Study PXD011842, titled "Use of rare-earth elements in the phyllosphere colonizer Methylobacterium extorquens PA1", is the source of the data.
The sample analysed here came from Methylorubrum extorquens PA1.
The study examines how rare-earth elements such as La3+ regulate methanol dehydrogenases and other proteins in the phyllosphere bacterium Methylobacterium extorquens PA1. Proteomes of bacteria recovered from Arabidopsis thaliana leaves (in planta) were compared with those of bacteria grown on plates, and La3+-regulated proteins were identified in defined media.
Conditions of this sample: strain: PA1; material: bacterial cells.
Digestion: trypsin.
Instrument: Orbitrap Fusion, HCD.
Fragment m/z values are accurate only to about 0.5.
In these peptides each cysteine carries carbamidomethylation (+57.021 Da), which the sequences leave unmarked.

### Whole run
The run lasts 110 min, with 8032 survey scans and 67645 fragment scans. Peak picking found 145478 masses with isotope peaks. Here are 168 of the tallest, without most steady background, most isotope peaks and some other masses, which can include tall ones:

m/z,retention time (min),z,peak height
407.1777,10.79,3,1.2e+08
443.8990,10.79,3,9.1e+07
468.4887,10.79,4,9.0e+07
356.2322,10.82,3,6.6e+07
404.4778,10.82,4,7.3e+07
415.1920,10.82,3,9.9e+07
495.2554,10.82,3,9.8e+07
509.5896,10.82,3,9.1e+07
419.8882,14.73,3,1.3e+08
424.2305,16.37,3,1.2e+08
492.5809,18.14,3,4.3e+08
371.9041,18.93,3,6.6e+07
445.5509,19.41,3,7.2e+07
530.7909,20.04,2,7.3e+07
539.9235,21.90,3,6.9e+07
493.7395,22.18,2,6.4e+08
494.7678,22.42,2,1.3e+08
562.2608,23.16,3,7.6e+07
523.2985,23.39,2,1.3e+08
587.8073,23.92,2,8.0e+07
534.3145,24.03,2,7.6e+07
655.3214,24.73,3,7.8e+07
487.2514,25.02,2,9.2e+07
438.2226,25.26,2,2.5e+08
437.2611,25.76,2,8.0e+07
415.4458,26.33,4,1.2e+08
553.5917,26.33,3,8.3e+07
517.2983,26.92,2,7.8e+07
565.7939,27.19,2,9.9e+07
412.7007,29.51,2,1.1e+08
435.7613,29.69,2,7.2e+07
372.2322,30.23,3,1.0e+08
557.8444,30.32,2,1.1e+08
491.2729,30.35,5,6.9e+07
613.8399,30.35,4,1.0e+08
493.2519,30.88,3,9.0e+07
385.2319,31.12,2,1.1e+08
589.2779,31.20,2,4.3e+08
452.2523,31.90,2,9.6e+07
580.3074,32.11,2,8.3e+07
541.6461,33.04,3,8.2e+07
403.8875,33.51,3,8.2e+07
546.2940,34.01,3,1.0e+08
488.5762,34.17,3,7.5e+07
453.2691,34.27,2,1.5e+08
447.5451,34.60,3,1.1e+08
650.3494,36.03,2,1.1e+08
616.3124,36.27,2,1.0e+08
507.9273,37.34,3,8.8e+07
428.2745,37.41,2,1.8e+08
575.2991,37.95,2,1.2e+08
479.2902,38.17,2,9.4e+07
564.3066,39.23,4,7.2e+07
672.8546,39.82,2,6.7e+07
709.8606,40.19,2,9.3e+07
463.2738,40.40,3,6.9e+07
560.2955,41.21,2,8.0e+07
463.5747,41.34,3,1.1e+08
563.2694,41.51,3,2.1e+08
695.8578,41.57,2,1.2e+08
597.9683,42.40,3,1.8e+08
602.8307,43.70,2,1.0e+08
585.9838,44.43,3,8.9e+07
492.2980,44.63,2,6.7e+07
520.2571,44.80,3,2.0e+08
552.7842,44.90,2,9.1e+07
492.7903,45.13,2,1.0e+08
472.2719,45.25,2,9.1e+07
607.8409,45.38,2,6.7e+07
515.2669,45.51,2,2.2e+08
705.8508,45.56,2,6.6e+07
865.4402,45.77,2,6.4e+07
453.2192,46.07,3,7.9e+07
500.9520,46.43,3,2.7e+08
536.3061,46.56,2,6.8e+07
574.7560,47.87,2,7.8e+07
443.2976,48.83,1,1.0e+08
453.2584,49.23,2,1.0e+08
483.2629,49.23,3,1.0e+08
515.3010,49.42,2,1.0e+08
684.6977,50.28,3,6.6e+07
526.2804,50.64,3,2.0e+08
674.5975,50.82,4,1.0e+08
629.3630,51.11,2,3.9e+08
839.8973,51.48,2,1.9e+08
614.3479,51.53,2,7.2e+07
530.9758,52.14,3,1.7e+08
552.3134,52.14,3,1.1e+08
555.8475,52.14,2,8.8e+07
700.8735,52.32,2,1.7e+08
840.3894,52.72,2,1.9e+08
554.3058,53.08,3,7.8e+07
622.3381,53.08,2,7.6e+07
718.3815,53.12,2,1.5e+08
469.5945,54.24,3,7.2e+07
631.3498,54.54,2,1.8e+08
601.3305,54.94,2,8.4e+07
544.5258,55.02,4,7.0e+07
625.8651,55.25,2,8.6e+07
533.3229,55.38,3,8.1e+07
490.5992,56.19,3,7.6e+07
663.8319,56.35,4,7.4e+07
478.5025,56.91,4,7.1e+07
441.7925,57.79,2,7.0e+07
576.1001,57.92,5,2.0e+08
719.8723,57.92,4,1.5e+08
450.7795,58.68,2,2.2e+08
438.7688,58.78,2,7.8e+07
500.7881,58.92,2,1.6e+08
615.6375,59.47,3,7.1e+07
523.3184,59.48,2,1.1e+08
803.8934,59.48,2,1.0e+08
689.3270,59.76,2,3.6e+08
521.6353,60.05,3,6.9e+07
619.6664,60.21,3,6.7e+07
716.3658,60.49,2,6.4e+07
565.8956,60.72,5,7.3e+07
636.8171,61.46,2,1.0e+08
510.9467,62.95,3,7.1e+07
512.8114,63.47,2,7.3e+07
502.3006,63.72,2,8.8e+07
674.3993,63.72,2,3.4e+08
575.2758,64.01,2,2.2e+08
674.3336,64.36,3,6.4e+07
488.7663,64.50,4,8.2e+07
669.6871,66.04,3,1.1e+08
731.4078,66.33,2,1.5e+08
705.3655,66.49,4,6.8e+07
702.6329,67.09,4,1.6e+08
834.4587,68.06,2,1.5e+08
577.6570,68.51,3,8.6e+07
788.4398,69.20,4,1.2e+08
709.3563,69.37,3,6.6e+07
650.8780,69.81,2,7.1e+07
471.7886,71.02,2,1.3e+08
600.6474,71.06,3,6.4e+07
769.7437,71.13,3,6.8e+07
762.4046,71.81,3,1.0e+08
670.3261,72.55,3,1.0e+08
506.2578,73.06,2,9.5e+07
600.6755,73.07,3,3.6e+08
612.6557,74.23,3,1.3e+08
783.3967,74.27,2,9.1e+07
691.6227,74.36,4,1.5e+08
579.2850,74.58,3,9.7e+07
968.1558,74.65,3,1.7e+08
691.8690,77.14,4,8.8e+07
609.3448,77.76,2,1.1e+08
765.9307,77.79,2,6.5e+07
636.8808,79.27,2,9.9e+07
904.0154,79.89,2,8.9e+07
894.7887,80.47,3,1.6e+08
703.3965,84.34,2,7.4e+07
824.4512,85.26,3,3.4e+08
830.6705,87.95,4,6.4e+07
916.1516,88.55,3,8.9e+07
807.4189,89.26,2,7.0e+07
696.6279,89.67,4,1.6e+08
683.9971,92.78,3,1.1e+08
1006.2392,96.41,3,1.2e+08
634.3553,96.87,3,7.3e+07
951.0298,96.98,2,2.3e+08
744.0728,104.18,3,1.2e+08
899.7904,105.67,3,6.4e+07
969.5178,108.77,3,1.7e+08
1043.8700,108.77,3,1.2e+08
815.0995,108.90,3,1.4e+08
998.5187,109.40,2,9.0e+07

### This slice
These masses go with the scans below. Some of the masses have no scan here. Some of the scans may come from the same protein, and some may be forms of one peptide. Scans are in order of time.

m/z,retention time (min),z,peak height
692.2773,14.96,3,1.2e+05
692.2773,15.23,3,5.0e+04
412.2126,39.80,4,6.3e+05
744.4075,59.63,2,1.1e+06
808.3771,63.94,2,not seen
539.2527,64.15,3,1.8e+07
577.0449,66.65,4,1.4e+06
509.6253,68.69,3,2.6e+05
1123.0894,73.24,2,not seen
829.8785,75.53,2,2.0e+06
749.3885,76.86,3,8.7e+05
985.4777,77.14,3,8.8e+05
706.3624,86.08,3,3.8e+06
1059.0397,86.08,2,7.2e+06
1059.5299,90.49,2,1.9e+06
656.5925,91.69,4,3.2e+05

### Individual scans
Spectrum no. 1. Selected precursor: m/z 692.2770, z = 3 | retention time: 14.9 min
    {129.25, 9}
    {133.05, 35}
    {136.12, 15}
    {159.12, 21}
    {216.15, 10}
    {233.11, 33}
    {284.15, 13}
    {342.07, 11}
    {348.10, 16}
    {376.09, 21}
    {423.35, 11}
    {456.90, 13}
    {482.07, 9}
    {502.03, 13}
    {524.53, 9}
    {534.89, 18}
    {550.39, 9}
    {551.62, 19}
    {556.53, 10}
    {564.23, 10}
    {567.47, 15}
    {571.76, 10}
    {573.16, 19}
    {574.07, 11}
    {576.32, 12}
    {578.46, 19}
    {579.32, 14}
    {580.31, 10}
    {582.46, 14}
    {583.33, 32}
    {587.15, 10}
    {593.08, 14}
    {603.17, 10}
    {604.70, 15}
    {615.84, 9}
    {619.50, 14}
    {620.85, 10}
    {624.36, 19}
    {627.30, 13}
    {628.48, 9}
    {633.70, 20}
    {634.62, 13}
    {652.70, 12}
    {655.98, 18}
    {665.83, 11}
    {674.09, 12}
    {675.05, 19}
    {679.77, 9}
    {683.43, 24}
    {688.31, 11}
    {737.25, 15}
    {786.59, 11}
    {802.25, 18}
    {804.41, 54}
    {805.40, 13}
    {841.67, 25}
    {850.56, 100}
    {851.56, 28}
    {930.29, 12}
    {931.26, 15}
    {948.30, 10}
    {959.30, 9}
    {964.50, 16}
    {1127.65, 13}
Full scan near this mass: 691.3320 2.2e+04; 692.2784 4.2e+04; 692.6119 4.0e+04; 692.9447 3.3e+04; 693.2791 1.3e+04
Suggested sequence: TGGCPEDCAYCPQSAHHK
Conf.: 99%
Protein: Biotin synthase (bioB, A9W8M8, Methylorubrum extorquens)
Peak annotations: y2 (284.15), y7 (804.41), y8 (964.50), y9 (1127.65), y9++ (564.23), y11++ (679.77), y12++ (737.25), y14++ (850.56), y14+++ (567.47), y15+++ (620.85), b2 (159.12), b3 (216.15), b4 (376.09), b9 (948.30), b10++ (556.53), y15++ or b9-H2O (930.29), imm Y (136.12), y7 13C (805.40)

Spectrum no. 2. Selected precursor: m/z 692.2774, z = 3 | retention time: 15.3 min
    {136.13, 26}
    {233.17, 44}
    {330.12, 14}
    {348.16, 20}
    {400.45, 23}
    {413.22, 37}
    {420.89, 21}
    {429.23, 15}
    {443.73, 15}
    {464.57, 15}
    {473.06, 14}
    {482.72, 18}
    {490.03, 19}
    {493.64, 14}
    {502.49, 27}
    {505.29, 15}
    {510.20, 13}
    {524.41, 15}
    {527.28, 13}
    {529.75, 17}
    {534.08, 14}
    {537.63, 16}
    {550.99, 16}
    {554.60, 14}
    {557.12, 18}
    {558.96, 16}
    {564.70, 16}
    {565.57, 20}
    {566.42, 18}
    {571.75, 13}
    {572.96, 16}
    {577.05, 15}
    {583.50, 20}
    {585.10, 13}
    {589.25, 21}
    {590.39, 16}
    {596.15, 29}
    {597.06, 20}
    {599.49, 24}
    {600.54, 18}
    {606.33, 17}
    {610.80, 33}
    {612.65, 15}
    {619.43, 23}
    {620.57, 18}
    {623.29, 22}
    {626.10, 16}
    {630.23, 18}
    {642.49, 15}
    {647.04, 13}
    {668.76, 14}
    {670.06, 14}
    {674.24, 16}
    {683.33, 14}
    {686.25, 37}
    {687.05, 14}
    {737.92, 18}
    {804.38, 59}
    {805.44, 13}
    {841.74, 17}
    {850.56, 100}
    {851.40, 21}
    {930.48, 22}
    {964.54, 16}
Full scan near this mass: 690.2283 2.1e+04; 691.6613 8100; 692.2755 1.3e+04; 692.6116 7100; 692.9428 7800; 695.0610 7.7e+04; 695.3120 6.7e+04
Same precursor as scan 1 and at about the same time. The peaks in common include scan 1's y7, y8 and y14++.
Suggested sequence: TGGCPEDCAYCPQSAHHK
Conf.: 90%
Protein: Biotin synthase (bioB, A9W8M8, Methylorubrum extorquens)
Peak annotations: y7 (804.38), y8 (964.54), y14++ (850.56), y15++ (930.48), b5 (473.06), precursor-H2O+++ (686.25), imm Y (136.13), y7 13C (805.44)

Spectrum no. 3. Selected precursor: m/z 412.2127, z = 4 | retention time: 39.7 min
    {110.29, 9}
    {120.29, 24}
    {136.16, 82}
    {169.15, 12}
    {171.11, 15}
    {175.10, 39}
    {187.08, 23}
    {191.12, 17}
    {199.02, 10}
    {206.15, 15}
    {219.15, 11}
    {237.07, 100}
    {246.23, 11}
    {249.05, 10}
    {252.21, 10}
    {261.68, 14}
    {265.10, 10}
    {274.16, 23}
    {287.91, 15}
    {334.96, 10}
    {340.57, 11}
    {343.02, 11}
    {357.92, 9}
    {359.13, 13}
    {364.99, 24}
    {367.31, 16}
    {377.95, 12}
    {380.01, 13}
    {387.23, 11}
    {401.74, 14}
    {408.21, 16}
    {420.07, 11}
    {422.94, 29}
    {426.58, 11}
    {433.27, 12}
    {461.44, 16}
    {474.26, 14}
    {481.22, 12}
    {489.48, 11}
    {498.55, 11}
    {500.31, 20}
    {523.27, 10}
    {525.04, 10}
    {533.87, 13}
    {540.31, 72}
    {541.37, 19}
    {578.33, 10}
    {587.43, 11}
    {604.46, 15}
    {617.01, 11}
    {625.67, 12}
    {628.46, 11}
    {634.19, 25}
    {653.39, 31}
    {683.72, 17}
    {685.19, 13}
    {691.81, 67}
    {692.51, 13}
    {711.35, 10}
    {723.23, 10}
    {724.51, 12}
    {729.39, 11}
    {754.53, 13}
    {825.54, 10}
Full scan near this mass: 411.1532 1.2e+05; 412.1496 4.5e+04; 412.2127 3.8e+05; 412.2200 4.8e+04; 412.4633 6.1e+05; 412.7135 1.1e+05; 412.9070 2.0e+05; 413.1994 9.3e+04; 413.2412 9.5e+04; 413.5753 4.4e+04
Suggested sequence: TYDDRLQTLEHVR
Conf.: 99%
Protein: Biotin synthase (bioB, A9W8M8, Methylorubrum extorquens)
Peak annotations: y1 (175.10), y2 (274.16), y4 (540.31), y5 (653.39), y6 (754.53), y6++ (377.95), y8++ (498.55), y11++ (691.81), b2 (265.10), b3 (380.01), y4-NH3 (523.27), a2 (237.07), y10++ or b5-NH3 (634.19), imm Y (136.16), y4 13C (541.37)

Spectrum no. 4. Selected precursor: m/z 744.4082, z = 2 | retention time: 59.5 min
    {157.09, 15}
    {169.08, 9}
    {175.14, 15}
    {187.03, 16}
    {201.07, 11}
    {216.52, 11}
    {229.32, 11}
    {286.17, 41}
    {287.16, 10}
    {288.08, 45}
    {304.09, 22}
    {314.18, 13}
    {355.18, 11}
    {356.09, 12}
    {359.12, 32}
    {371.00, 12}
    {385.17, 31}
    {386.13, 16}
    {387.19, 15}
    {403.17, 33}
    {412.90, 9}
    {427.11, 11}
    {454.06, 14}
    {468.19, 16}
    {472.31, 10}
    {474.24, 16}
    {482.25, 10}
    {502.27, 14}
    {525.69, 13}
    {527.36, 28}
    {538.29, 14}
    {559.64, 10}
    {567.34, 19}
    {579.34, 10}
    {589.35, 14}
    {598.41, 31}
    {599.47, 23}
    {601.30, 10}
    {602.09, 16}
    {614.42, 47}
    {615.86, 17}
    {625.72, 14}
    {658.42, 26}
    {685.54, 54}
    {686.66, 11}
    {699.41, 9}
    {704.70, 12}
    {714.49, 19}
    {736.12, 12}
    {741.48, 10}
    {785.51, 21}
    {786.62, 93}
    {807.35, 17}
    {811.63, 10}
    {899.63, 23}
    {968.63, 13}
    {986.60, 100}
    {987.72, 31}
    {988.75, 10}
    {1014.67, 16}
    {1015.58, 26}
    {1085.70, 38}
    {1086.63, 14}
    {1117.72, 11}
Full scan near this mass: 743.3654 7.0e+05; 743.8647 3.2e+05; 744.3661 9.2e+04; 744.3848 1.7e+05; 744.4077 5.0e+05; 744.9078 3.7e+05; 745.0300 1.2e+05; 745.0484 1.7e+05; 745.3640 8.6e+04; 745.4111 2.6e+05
Suggested sequence: SDTVVSLTASPAAIR
Conf.: 99%
Protein: Biotin synthase (bioB, A9W8M8, Methylorubrum extorquens)
Peak annotations: y2 (288.08), y3 (359.12), y5 (527.36), y6 (614.42), y7 (685.54), y8 (786.62), y9 (899.63), y10 (986.60), y11 (1085.70), b3 (304.09), b4 (403.17), b5 (502.27), b6 (589.35), y1-H2O (157.09), y10-H2O (968.63), b3-H2O (286.17), b4-H2O (385.17), b8-H2O (785.51), a5 (474.24), y1 or a2 (175.14), y7 13C (686.66), y10 13C (987.72), y11 13C (1086.63)

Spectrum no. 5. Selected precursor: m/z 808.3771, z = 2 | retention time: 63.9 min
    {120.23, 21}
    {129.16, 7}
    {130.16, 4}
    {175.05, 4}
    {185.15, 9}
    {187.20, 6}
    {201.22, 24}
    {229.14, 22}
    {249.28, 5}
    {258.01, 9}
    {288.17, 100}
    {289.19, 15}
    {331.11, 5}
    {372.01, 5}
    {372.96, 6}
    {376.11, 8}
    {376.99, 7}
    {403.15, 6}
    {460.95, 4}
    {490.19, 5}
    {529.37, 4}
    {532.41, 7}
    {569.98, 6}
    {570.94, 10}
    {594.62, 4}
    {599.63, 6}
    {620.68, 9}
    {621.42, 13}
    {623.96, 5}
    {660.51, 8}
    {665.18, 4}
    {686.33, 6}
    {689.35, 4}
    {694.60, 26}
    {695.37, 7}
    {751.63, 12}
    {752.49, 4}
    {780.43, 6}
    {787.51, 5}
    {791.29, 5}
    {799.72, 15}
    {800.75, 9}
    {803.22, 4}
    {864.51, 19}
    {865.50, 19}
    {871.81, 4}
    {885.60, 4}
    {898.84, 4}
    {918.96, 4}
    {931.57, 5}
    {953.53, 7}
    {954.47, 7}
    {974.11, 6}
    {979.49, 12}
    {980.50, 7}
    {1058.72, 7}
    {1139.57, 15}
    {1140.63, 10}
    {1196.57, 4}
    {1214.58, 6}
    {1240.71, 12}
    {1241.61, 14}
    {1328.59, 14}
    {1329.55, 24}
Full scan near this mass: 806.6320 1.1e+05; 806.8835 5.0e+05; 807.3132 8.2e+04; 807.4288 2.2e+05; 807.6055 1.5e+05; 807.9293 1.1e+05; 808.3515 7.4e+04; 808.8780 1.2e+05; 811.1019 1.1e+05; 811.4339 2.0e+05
Suggested sequence: DLFTCDGFKEDIR
Conf.: 99%
Protein: Glutamine amidotransferase (BK022_18205, Q8RPA2, Methylorubrum extorquens)
Peak annotations: y1 (175.05), y2 (288.17), y3 (403.15), y4 (532.41), y5 (660.51), y7 (864.51), y8 (979.49), y8++ (490.19), y9 (1139.57), y10 (1240.71), y10++ (620.68), y11++ (694.60), b2 (229.14), b3 (376.11), b11 (1328.59), b7-H2O (791.29), b10-NH3 (1196.57), a2 (201.22), precursor-H2O++ (799.72), imm F (120.23), y8 13C (980.50), y9 13C (1140.63)

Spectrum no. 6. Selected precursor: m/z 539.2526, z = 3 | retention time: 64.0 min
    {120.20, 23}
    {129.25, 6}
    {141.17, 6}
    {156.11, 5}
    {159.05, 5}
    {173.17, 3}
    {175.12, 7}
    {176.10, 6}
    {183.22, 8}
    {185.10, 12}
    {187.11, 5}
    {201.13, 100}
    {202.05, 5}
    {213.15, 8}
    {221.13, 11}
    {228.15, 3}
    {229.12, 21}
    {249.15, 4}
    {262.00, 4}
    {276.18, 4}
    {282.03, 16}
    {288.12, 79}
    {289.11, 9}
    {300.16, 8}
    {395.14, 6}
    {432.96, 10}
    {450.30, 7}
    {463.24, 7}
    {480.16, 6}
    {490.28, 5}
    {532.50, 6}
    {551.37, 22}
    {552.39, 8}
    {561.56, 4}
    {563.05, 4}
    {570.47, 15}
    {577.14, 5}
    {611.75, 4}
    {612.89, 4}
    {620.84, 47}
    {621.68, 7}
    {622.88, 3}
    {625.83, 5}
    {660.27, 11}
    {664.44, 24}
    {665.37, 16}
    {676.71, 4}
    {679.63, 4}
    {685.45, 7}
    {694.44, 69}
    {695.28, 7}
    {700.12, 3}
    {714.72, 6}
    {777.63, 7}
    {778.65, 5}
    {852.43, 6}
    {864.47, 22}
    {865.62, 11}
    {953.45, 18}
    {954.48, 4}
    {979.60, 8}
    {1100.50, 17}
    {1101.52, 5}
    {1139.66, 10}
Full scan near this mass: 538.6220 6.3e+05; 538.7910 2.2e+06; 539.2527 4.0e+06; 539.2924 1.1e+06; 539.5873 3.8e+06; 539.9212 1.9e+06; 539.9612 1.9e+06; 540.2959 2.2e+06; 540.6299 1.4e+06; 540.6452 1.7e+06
Same neutral mass as scan 5, in a different charge state and at about the same time. Shared peaks include that scan's y2, y5, y7, y8, y8++, y9, y10++ and y11++.
Suggested sequence: DLFTCDGFKEDIR
Conf.: 99%
Protein: Glutamine amidotransferase (BK022_18205, Q8RPA2, Methylorubrum extorquens)
Peak annotations: y1 (175.12), y2 (288.12), y5 (660.27), y7 (864.47), y7++ (432.96), y8 (979.60), y8++ (490.28), y9 (1139.66), y9++ (570.47), y10++ (620.84), y11++ (694.44), b2 (229.12), a2 (201.13), imm F (120.20), y7 13C (865.62)

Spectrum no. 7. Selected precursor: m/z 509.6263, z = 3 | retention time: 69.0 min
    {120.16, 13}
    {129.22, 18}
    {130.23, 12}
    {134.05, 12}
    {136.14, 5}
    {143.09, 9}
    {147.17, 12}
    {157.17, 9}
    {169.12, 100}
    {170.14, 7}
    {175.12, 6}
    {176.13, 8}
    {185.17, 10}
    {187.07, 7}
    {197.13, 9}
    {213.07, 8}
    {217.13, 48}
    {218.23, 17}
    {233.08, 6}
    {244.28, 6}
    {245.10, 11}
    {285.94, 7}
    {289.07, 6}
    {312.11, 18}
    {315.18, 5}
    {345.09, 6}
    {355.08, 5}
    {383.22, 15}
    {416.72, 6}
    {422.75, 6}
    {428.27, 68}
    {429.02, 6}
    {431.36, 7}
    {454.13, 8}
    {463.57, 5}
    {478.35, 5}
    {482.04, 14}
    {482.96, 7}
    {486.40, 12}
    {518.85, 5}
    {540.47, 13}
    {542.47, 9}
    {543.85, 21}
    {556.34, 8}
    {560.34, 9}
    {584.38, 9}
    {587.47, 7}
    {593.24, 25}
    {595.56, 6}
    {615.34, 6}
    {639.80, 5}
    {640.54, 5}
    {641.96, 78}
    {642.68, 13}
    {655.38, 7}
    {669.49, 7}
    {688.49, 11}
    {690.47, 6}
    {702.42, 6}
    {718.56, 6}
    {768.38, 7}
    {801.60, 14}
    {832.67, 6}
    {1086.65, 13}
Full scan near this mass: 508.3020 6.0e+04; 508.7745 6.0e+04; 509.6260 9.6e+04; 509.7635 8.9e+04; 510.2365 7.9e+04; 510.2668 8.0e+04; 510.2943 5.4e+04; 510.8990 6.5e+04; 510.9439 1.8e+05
Suggested sequence: LMPVDAVLKEAAAAK
Conf.: 99%
Protein: Biotin synthase (bioB, A9W8M8, Methylorubrum extorquens)
Peak annotations: y1 (147.17), y2 (218.23), y5 (431.36), y6 (560.34), y7 (688.49), y8 (801.60), y10++ (486.40), y11 (1086.65), y11++ (543.85), y12++ (593.24), y13++ (641.96), y13+++ (428.27), b2 (245.10), b5 (556.34), b13++ (655.38), y1-H2O (129.22), a2 (217.13), b11++ or y12-H2O++ (584.38)

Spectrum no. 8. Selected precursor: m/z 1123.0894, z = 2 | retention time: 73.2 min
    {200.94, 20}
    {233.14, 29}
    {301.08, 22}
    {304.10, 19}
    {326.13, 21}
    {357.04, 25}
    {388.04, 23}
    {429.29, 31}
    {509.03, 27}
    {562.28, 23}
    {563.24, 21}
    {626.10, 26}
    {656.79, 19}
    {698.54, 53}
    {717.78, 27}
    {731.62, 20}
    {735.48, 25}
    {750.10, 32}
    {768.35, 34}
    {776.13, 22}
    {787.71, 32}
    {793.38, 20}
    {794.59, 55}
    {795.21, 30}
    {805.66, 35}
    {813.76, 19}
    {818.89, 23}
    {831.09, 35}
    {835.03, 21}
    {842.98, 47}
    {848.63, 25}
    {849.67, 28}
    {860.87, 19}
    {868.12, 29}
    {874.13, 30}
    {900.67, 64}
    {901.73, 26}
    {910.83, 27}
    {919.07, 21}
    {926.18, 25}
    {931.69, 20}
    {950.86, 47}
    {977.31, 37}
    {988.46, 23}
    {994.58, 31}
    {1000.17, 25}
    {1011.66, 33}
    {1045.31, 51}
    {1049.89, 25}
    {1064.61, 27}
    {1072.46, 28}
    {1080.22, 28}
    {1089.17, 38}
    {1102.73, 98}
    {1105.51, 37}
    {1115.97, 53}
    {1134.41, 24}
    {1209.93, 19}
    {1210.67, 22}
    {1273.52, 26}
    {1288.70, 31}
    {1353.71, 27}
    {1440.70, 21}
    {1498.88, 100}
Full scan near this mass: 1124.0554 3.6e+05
Suggested sequence: TMTIDGQPIWNGTSDLIVRK
Conf.: 99%
Protein: Glutamine amidotransferase (BK022_18205, Q8RPA2, Methylorubrum extorquens)
Peak annotations: y8 (931.69), y9 (988.46), y10 (1102.73), y11 (1288.70), y13 (1498.88), y13++ (750.10), b2 (233.14), b5 (562.28), b4-H2O (429.29)

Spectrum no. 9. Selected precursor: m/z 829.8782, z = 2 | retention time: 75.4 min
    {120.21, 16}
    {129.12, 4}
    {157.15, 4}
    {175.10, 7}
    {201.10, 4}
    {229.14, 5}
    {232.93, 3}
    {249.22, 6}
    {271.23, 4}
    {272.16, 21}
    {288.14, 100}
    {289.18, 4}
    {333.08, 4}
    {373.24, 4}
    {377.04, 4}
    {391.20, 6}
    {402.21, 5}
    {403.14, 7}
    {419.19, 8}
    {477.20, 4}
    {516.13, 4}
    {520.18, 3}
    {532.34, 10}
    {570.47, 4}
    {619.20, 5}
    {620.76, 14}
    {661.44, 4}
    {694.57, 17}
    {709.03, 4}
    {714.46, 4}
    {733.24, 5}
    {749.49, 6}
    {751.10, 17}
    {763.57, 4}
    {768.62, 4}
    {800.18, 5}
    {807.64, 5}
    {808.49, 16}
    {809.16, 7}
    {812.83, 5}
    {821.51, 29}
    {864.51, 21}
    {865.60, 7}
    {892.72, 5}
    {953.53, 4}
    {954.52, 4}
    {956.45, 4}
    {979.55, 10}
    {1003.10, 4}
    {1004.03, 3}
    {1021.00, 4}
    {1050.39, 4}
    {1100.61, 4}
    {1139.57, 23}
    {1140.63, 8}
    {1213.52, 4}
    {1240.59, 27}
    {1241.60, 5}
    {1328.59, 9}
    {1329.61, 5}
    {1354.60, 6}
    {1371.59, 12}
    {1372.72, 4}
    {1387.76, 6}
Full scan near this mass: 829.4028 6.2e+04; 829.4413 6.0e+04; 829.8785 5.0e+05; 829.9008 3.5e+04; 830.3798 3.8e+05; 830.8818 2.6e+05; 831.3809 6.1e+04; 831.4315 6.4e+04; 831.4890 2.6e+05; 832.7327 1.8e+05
Against scan 5, this peptide measures about 43.00 Da heavier. Shared peaks include that scan's y3, y4, y7, y8, y9, y10, y10++ and y11++. Moved by the same mass: that scan's b2 to 272.16, b3 to 419.19, b11 to 1371.59.
Suggested sequence: [Carbamyl]-DLFTCDGFKEDIR
Conf.: 85%
Other contenders: other (confidence 15%)
Protein: Glutamine amidotransferase (BK022_18205, Q8RPA2, Methylorubrum extorquens)
Peak annotations: y1 (175.10), y2 (288.14), y3 (403.14), y4 (532.34), y7 (864.51), y8 (979.55), y9 (1139.57), y9++ (570.47), y10 (1240.59), y10++ (620.76), y11 (1387.76), y11++ (694.57), y12++ (751.10), b2 (272.16), b3 (419.19), b4 (520.18), b11 (1371.59), y1-H2O (157.15), y2-NH3 (271.23), b3-NH3 (402.21), b11-NH3 (1354.60), a3 (391.20), imm F (120.21), y7 13C (865.60), y9 13C (1140.63), y10 13C (1241.60), b11 13C (1372.72)

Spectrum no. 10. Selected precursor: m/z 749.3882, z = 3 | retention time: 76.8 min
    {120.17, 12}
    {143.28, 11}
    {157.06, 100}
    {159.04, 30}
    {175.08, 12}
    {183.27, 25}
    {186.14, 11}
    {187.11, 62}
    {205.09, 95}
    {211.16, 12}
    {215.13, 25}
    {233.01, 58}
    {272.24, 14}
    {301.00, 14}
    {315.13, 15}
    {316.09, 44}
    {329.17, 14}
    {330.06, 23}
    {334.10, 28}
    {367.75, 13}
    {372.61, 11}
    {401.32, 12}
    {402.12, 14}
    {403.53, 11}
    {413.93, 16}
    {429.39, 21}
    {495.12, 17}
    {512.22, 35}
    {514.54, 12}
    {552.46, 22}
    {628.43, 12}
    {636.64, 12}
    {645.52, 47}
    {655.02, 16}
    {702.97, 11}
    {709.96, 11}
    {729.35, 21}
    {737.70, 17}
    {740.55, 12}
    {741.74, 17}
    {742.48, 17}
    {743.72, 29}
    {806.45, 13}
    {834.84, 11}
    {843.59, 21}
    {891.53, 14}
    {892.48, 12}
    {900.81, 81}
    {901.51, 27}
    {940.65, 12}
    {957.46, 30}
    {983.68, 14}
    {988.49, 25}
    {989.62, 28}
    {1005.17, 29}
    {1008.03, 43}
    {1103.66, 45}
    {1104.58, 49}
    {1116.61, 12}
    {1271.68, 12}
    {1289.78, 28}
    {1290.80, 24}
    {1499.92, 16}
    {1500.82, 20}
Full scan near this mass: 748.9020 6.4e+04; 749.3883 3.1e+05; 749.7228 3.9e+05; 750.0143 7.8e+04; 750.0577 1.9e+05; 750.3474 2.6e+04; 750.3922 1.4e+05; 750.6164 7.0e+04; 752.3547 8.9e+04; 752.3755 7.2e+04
Suggested sequence: TMTIDGQPIWN[Deamidated]GTSDLIVRK
Conf.: 85%
Other contenders: other (confidence 15%)
Protein: Glutamine amidotransferase (BK022_18205, Q8RPA2, Methylorubrum extorquens)
Peak annotations: y3 (402.12), y5 (628.43), y9 (988.49), y10 (1103.66), y10++ (552.46), y11 (1289.78), y11++ (645.52), y13 (1499.92), y16++ (900.81), y18++ (1008.03), b2 (233.01), b3 (334.10), y16-H2O++ (891.53), b2-H2O (215.13), b3-H2O (316.09), b7-H2O (729.35), a2 (205.09), b9 or y17++ (957.46), imm W (159.04), y11 13C (1290.80)

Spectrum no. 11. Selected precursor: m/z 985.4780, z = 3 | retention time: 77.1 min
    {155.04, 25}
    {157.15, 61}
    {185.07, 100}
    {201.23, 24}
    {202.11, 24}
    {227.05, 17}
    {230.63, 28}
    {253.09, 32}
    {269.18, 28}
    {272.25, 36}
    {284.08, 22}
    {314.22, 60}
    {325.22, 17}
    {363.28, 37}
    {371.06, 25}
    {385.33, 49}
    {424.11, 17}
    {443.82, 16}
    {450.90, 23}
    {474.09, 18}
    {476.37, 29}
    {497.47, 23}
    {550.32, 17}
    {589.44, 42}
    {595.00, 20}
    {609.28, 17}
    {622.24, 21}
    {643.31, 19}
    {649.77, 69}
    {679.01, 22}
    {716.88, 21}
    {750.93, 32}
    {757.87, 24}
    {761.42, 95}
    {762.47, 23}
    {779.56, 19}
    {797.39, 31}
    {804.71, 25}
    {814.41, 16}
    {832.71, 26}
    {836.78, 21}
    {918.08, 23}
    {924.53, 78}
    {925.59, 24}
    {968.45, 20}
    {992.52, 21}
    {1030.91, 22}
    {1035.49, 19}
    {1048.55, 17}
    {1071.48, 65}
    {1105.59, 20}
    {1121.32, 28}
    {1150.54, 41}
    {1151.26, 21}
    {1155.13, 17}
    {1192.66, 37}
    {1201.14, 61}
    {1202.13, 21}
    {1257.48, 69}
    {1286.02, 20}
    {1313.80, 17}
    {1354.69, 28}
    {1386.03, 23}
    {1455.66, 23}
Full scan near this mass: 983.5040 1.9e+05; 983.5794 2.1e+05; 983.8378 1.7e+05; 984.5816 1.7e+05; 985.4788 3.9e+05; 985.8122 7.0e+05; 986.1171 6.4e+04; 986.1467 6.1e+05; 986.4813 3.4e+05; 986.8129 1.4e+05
Suggested sequence: LAEAGLTSYNHNLDTGPEFYGDIISTR
Conf.: 99%
Protein: Biotin synthase (bioB, A9W8M8, Methylorubrum extorquens)
Peak annotations: y3 (363.28), y4 (476.37), y5 (589.44), y7 (761.42), y8 (924.53), y9 (1071.48), y12 (1354.69), y13 (1455.66), y17++ (968.45), y22++ (1257.48), y23++ (1286.02), y25++ (1386.03), b2 (185.07), b3 (314.22), b4 (385.33), a10 (992.52), a2 or y1-H2O (157.15), y7 13C (762.47), y8 13C (925.59)

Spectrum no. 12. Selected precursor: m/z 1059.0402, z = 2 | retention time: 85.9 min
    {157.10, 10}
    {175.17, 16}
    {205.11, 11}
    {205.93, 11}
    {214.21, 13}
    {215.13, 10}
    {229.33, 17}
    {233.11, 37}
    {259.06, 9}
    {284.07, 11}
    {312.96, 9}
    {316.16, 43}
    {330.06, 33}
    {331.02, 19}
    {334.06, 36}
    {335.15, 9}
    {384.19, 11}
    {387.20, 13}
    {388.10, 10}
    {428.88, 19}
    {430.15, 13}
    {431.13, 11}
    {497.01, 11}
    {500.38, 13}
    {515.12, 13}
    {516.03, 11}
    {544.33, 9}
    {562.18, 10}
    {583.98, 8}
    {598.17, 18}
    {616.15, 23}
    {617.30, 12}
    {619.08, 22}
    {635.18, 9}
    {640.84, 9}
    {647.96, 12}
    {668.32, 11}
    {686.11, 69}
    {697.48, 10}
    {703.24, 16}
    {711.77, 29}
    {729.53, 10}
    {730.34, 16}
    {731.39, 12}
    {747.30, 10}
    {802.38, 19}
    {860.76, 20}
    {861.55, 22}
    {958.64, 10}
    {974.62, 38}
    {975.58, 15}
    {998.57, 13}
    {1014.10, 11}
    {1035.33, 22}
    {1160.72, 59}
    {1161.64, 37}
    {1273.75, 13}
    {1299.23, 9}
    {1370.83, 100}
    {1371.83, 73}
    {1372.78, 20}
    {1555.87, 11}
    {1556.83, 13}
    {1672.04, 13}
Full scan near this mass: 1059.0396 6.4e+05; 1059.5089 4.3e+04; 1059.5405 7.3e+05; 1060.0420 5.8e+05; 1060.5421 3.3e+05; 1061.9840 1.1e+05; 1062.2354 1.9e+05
Against scan 8, the neutral mass is about 128.10 Da lighter. Shared peaks include scan 8's b2 and b5. Moved by the same mass, divided by the ion's charge: that scan's y9 to 860.76 (y8 here), y10 to 974.62 (y9 here), y11 to 1160.72 (y10 here), y13 to 1370.83 (y12 here), y13++ to 686.11 (y12++ here).
Suggested sequence: TMTIDGQPIWNGTSDLIVR
Conf.: 99%
Protein: Glutamine amidotransferase (BK022_18205, Q8RPA2, Methylorubrum extorquens)
Peak annotations: y1 (175.17), y3 (387.20), y4 (500.38), y8 (860.76), y9 (974.62), y10 (1160.72), y11 (1273.75), y12 (1370.83), y12++ (686.11), y14 (1555.87), b2 (233.11), b3 (334.06), b5 (562.18), b7 (747.30), y1-H2O (157.10), b3-H2O (316.16), b5-H2O (544.33), b7-H2O (729.53), b7-NH3 (730.34), a2 (205.11), y9 13C (975.58), y10 13C (1161.64), y12 13C (1371.83), y14 13C (1556.83)

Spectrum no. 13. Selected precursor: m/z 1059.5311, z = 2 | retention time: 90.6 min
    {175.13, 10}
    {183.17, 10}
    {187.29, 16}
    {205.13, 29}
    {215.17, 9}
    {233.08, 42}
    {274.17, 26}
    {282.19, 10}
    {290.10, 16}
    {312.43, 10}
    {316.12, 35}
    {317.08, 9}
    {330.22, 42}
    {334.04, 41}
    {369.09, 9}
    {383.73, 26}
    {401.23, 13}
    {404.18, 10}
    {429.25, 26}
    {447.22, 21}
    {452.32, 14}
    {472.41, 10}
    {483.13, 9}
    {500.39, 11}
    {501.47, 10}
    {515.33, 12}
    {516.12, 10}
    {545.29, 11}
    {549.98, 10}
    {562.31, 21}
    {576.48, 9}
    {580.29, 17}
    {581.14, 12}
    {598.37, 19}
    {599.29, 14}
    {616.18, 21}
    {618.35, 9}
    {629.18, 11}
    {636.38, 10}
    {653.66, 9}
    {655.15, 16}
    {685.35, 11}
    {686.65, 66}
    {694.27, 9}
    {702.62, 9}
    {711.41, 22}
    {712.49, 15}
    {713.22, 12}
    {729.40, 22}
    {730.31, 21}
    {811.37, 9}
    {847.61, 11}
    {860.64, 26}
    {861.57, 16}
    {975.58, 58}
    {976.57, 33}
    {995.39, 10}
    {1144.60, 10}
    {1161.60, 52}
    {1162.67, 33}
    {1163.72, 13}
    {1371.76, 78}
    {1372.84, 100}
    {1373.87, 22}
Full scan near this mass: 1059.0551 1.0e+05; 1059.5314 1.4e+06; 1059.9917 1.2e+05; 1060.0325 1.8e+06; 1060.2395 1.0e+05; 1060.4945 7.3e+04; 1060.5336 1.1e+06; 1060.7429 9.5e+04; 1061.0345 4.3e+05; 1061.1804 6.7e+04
Relative to scan 12, the neutral mass is about 0.98 Da heavier. The peaks in common include that scan's b2, b3, b5, y1, y4 and y8.
Suggested sequence: TMTIDGQPIWN[Deamidated]GTSDLIVR
Conf.: 80%
Other contenders: other (confidence 20%)
Protein: Glutamine amidotransferase (BK022_18205, Q8RPA2, Methylorubrum extorquens), if the peptide is right
Peak annotations: y1 (175.13), y2 (274.17), y4 (500.39), y8 (860.64), y9 (975.58), y10 (1161.60), y12 (1371.76), y12++ (686.65), b2 (233.08), b3 (334.04), b4 (447.22), b5 (562.31), y5-NH3 (598.37), y10-NH3 (1144.60), b2-H2O (215.17), b3-H2O (316.12), b4-H2O (429.25), b7-H2O (729.40), a2 (205.13), y8 13C (861.57), y9 13C (976.57), y10 13C (1162.67)

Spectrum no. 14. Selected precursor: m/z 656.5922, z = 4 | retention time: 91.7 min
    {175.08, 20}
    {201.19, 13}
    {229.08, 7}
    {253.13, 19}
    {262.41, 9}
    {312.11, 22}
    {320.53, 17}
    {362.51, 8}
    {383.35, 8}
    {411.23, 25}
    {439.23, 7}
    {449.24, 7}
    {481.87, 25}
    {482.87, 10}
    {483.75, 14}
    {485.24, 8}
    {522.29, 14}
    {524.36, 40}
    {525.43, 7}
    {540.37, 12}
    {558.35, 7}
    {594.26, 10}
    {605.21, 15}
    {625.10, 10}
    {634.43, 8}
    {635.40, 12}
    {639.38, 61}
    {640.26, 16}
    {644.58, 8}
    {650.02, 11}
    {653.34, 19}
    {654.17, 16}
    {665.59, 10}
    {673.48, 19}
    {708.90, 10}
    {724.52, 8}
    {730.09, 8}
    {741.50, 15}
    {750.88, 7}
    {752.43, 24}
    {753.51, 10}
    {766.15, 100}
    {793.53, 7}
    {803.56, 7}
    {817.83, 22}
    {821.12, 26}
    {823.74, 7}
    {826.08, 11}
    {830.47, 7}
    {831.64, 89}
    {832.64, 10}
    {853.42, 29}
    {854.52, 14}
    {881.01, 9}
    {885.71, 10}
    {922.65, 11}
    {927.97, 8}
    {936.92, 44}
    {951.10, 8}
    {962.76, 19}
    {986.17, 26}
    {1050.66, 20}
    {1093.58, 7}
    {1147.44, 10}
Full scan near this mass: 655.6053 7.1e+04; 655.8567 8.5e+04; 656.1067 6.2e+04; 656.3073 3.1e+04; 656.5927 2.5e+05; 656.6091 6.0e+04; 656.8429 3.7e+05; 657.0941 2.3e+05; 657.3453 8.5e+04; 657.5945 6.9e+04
Suggested sequence: HDWTLAEIQAIHDMPLLDLVHR
Conf.: 99%
Protein: Biotin synthase (bioB, A9W8M8, Methylorubrum extorquens)
Peak annotations: y1 (175.08), y2 (312.11), y3 (411.23), y4 (524.36), y5 (639.38), y6 (752.43), y8++ (481.87), y11++ (673.48), y11+++ (449.24), y12++ (730.09), y17++ (986.17), b2 (253.13), b3 (439.23), b4 (540.37), b5 (653.34), b6 (724.52), b7 (853.42), b8++ (483.75), b13++ (766.15), b14++ (831.64), b16++ (936.92), b18++ (1050.66), b4-H2O (522.29), b5-H2O (635.40), y4 13C (525.43), y5 13C (640.26), y6 13C (753.51), b7 13C (854.52)

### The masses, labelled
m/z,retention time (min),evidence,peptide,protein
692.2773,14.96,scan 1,TGGCPEDCAYCPQSAHHK,bioB
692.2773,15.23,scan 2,TGGCPEDCAYCPQSAHHK,bioB
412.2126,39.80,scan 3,TYDDRLQTLEHVR,bioB
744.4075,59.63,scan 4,SDTVVSLTASPAAIR,bioB
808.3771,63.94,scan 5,DLFTCDGFKEDIR,Glutamine amidotransferase (Q8RPA2)
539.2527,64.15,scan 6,DLFTCDGFKEDIR,Glutamine amidotransferase (Q8RPA2)
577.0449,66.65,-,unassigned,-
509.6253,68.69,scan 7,LMPVDAVLKEAAAAK,bioB
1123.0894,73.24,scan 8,TMTIDGQPIWNGTSDLIVRK,Glutamine amidotransferase (Q8RPA2)
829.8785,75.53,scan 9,[Carbamyl]-DLFTCDGFKEDIR,Glutamine amidotransferase (Q8RPA2)
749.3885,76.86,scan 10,TMTIDGQPIWN[Deamidated]GTSDLIVRK,Glutamine amidotransferase (Q8RPA2)
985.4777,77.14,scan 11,LAEAGLTSYNHNLDTGPEFYGDIISTR,bioB
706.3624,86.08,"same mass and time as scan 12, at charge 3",TMTIDGQPIWNGTSDLIVR,Glutamine amidotransferase (Q8RPA2)
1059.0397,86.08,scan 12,TMTIDGQPIWNGTSDLIVR,Glutamine amidotransferase (Q8RPA2)
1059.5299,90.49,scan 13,TMTIDGQPIWN[Deamidated]GTSDLIVR (uncertain),"Glutamine amidotransferase (Q8RPA2), if the peptide is right"
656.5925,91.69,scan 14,HDWTLAEIQAIHDMPLLDLVHR,bioB

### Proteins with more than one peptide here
- Scans 1, 2, 3, 4, 7, 11 and 14: 6 peptides of Biotin synthase (bioB, A9W8M8, Methylorubrum extorquens). These scans cover residues 2-38, 62-79, 88-102 and 156-195 of its 335 residues.
- Scans 5, 6, 8, 9, 10 and 12: 3 peptides of Glutamine amidotransferase (BK022_18205, Q8RPA2, Methylorubrum extorquens). These scans cover residues 23-55 of its 115 residues. Scan 13 may belong here too.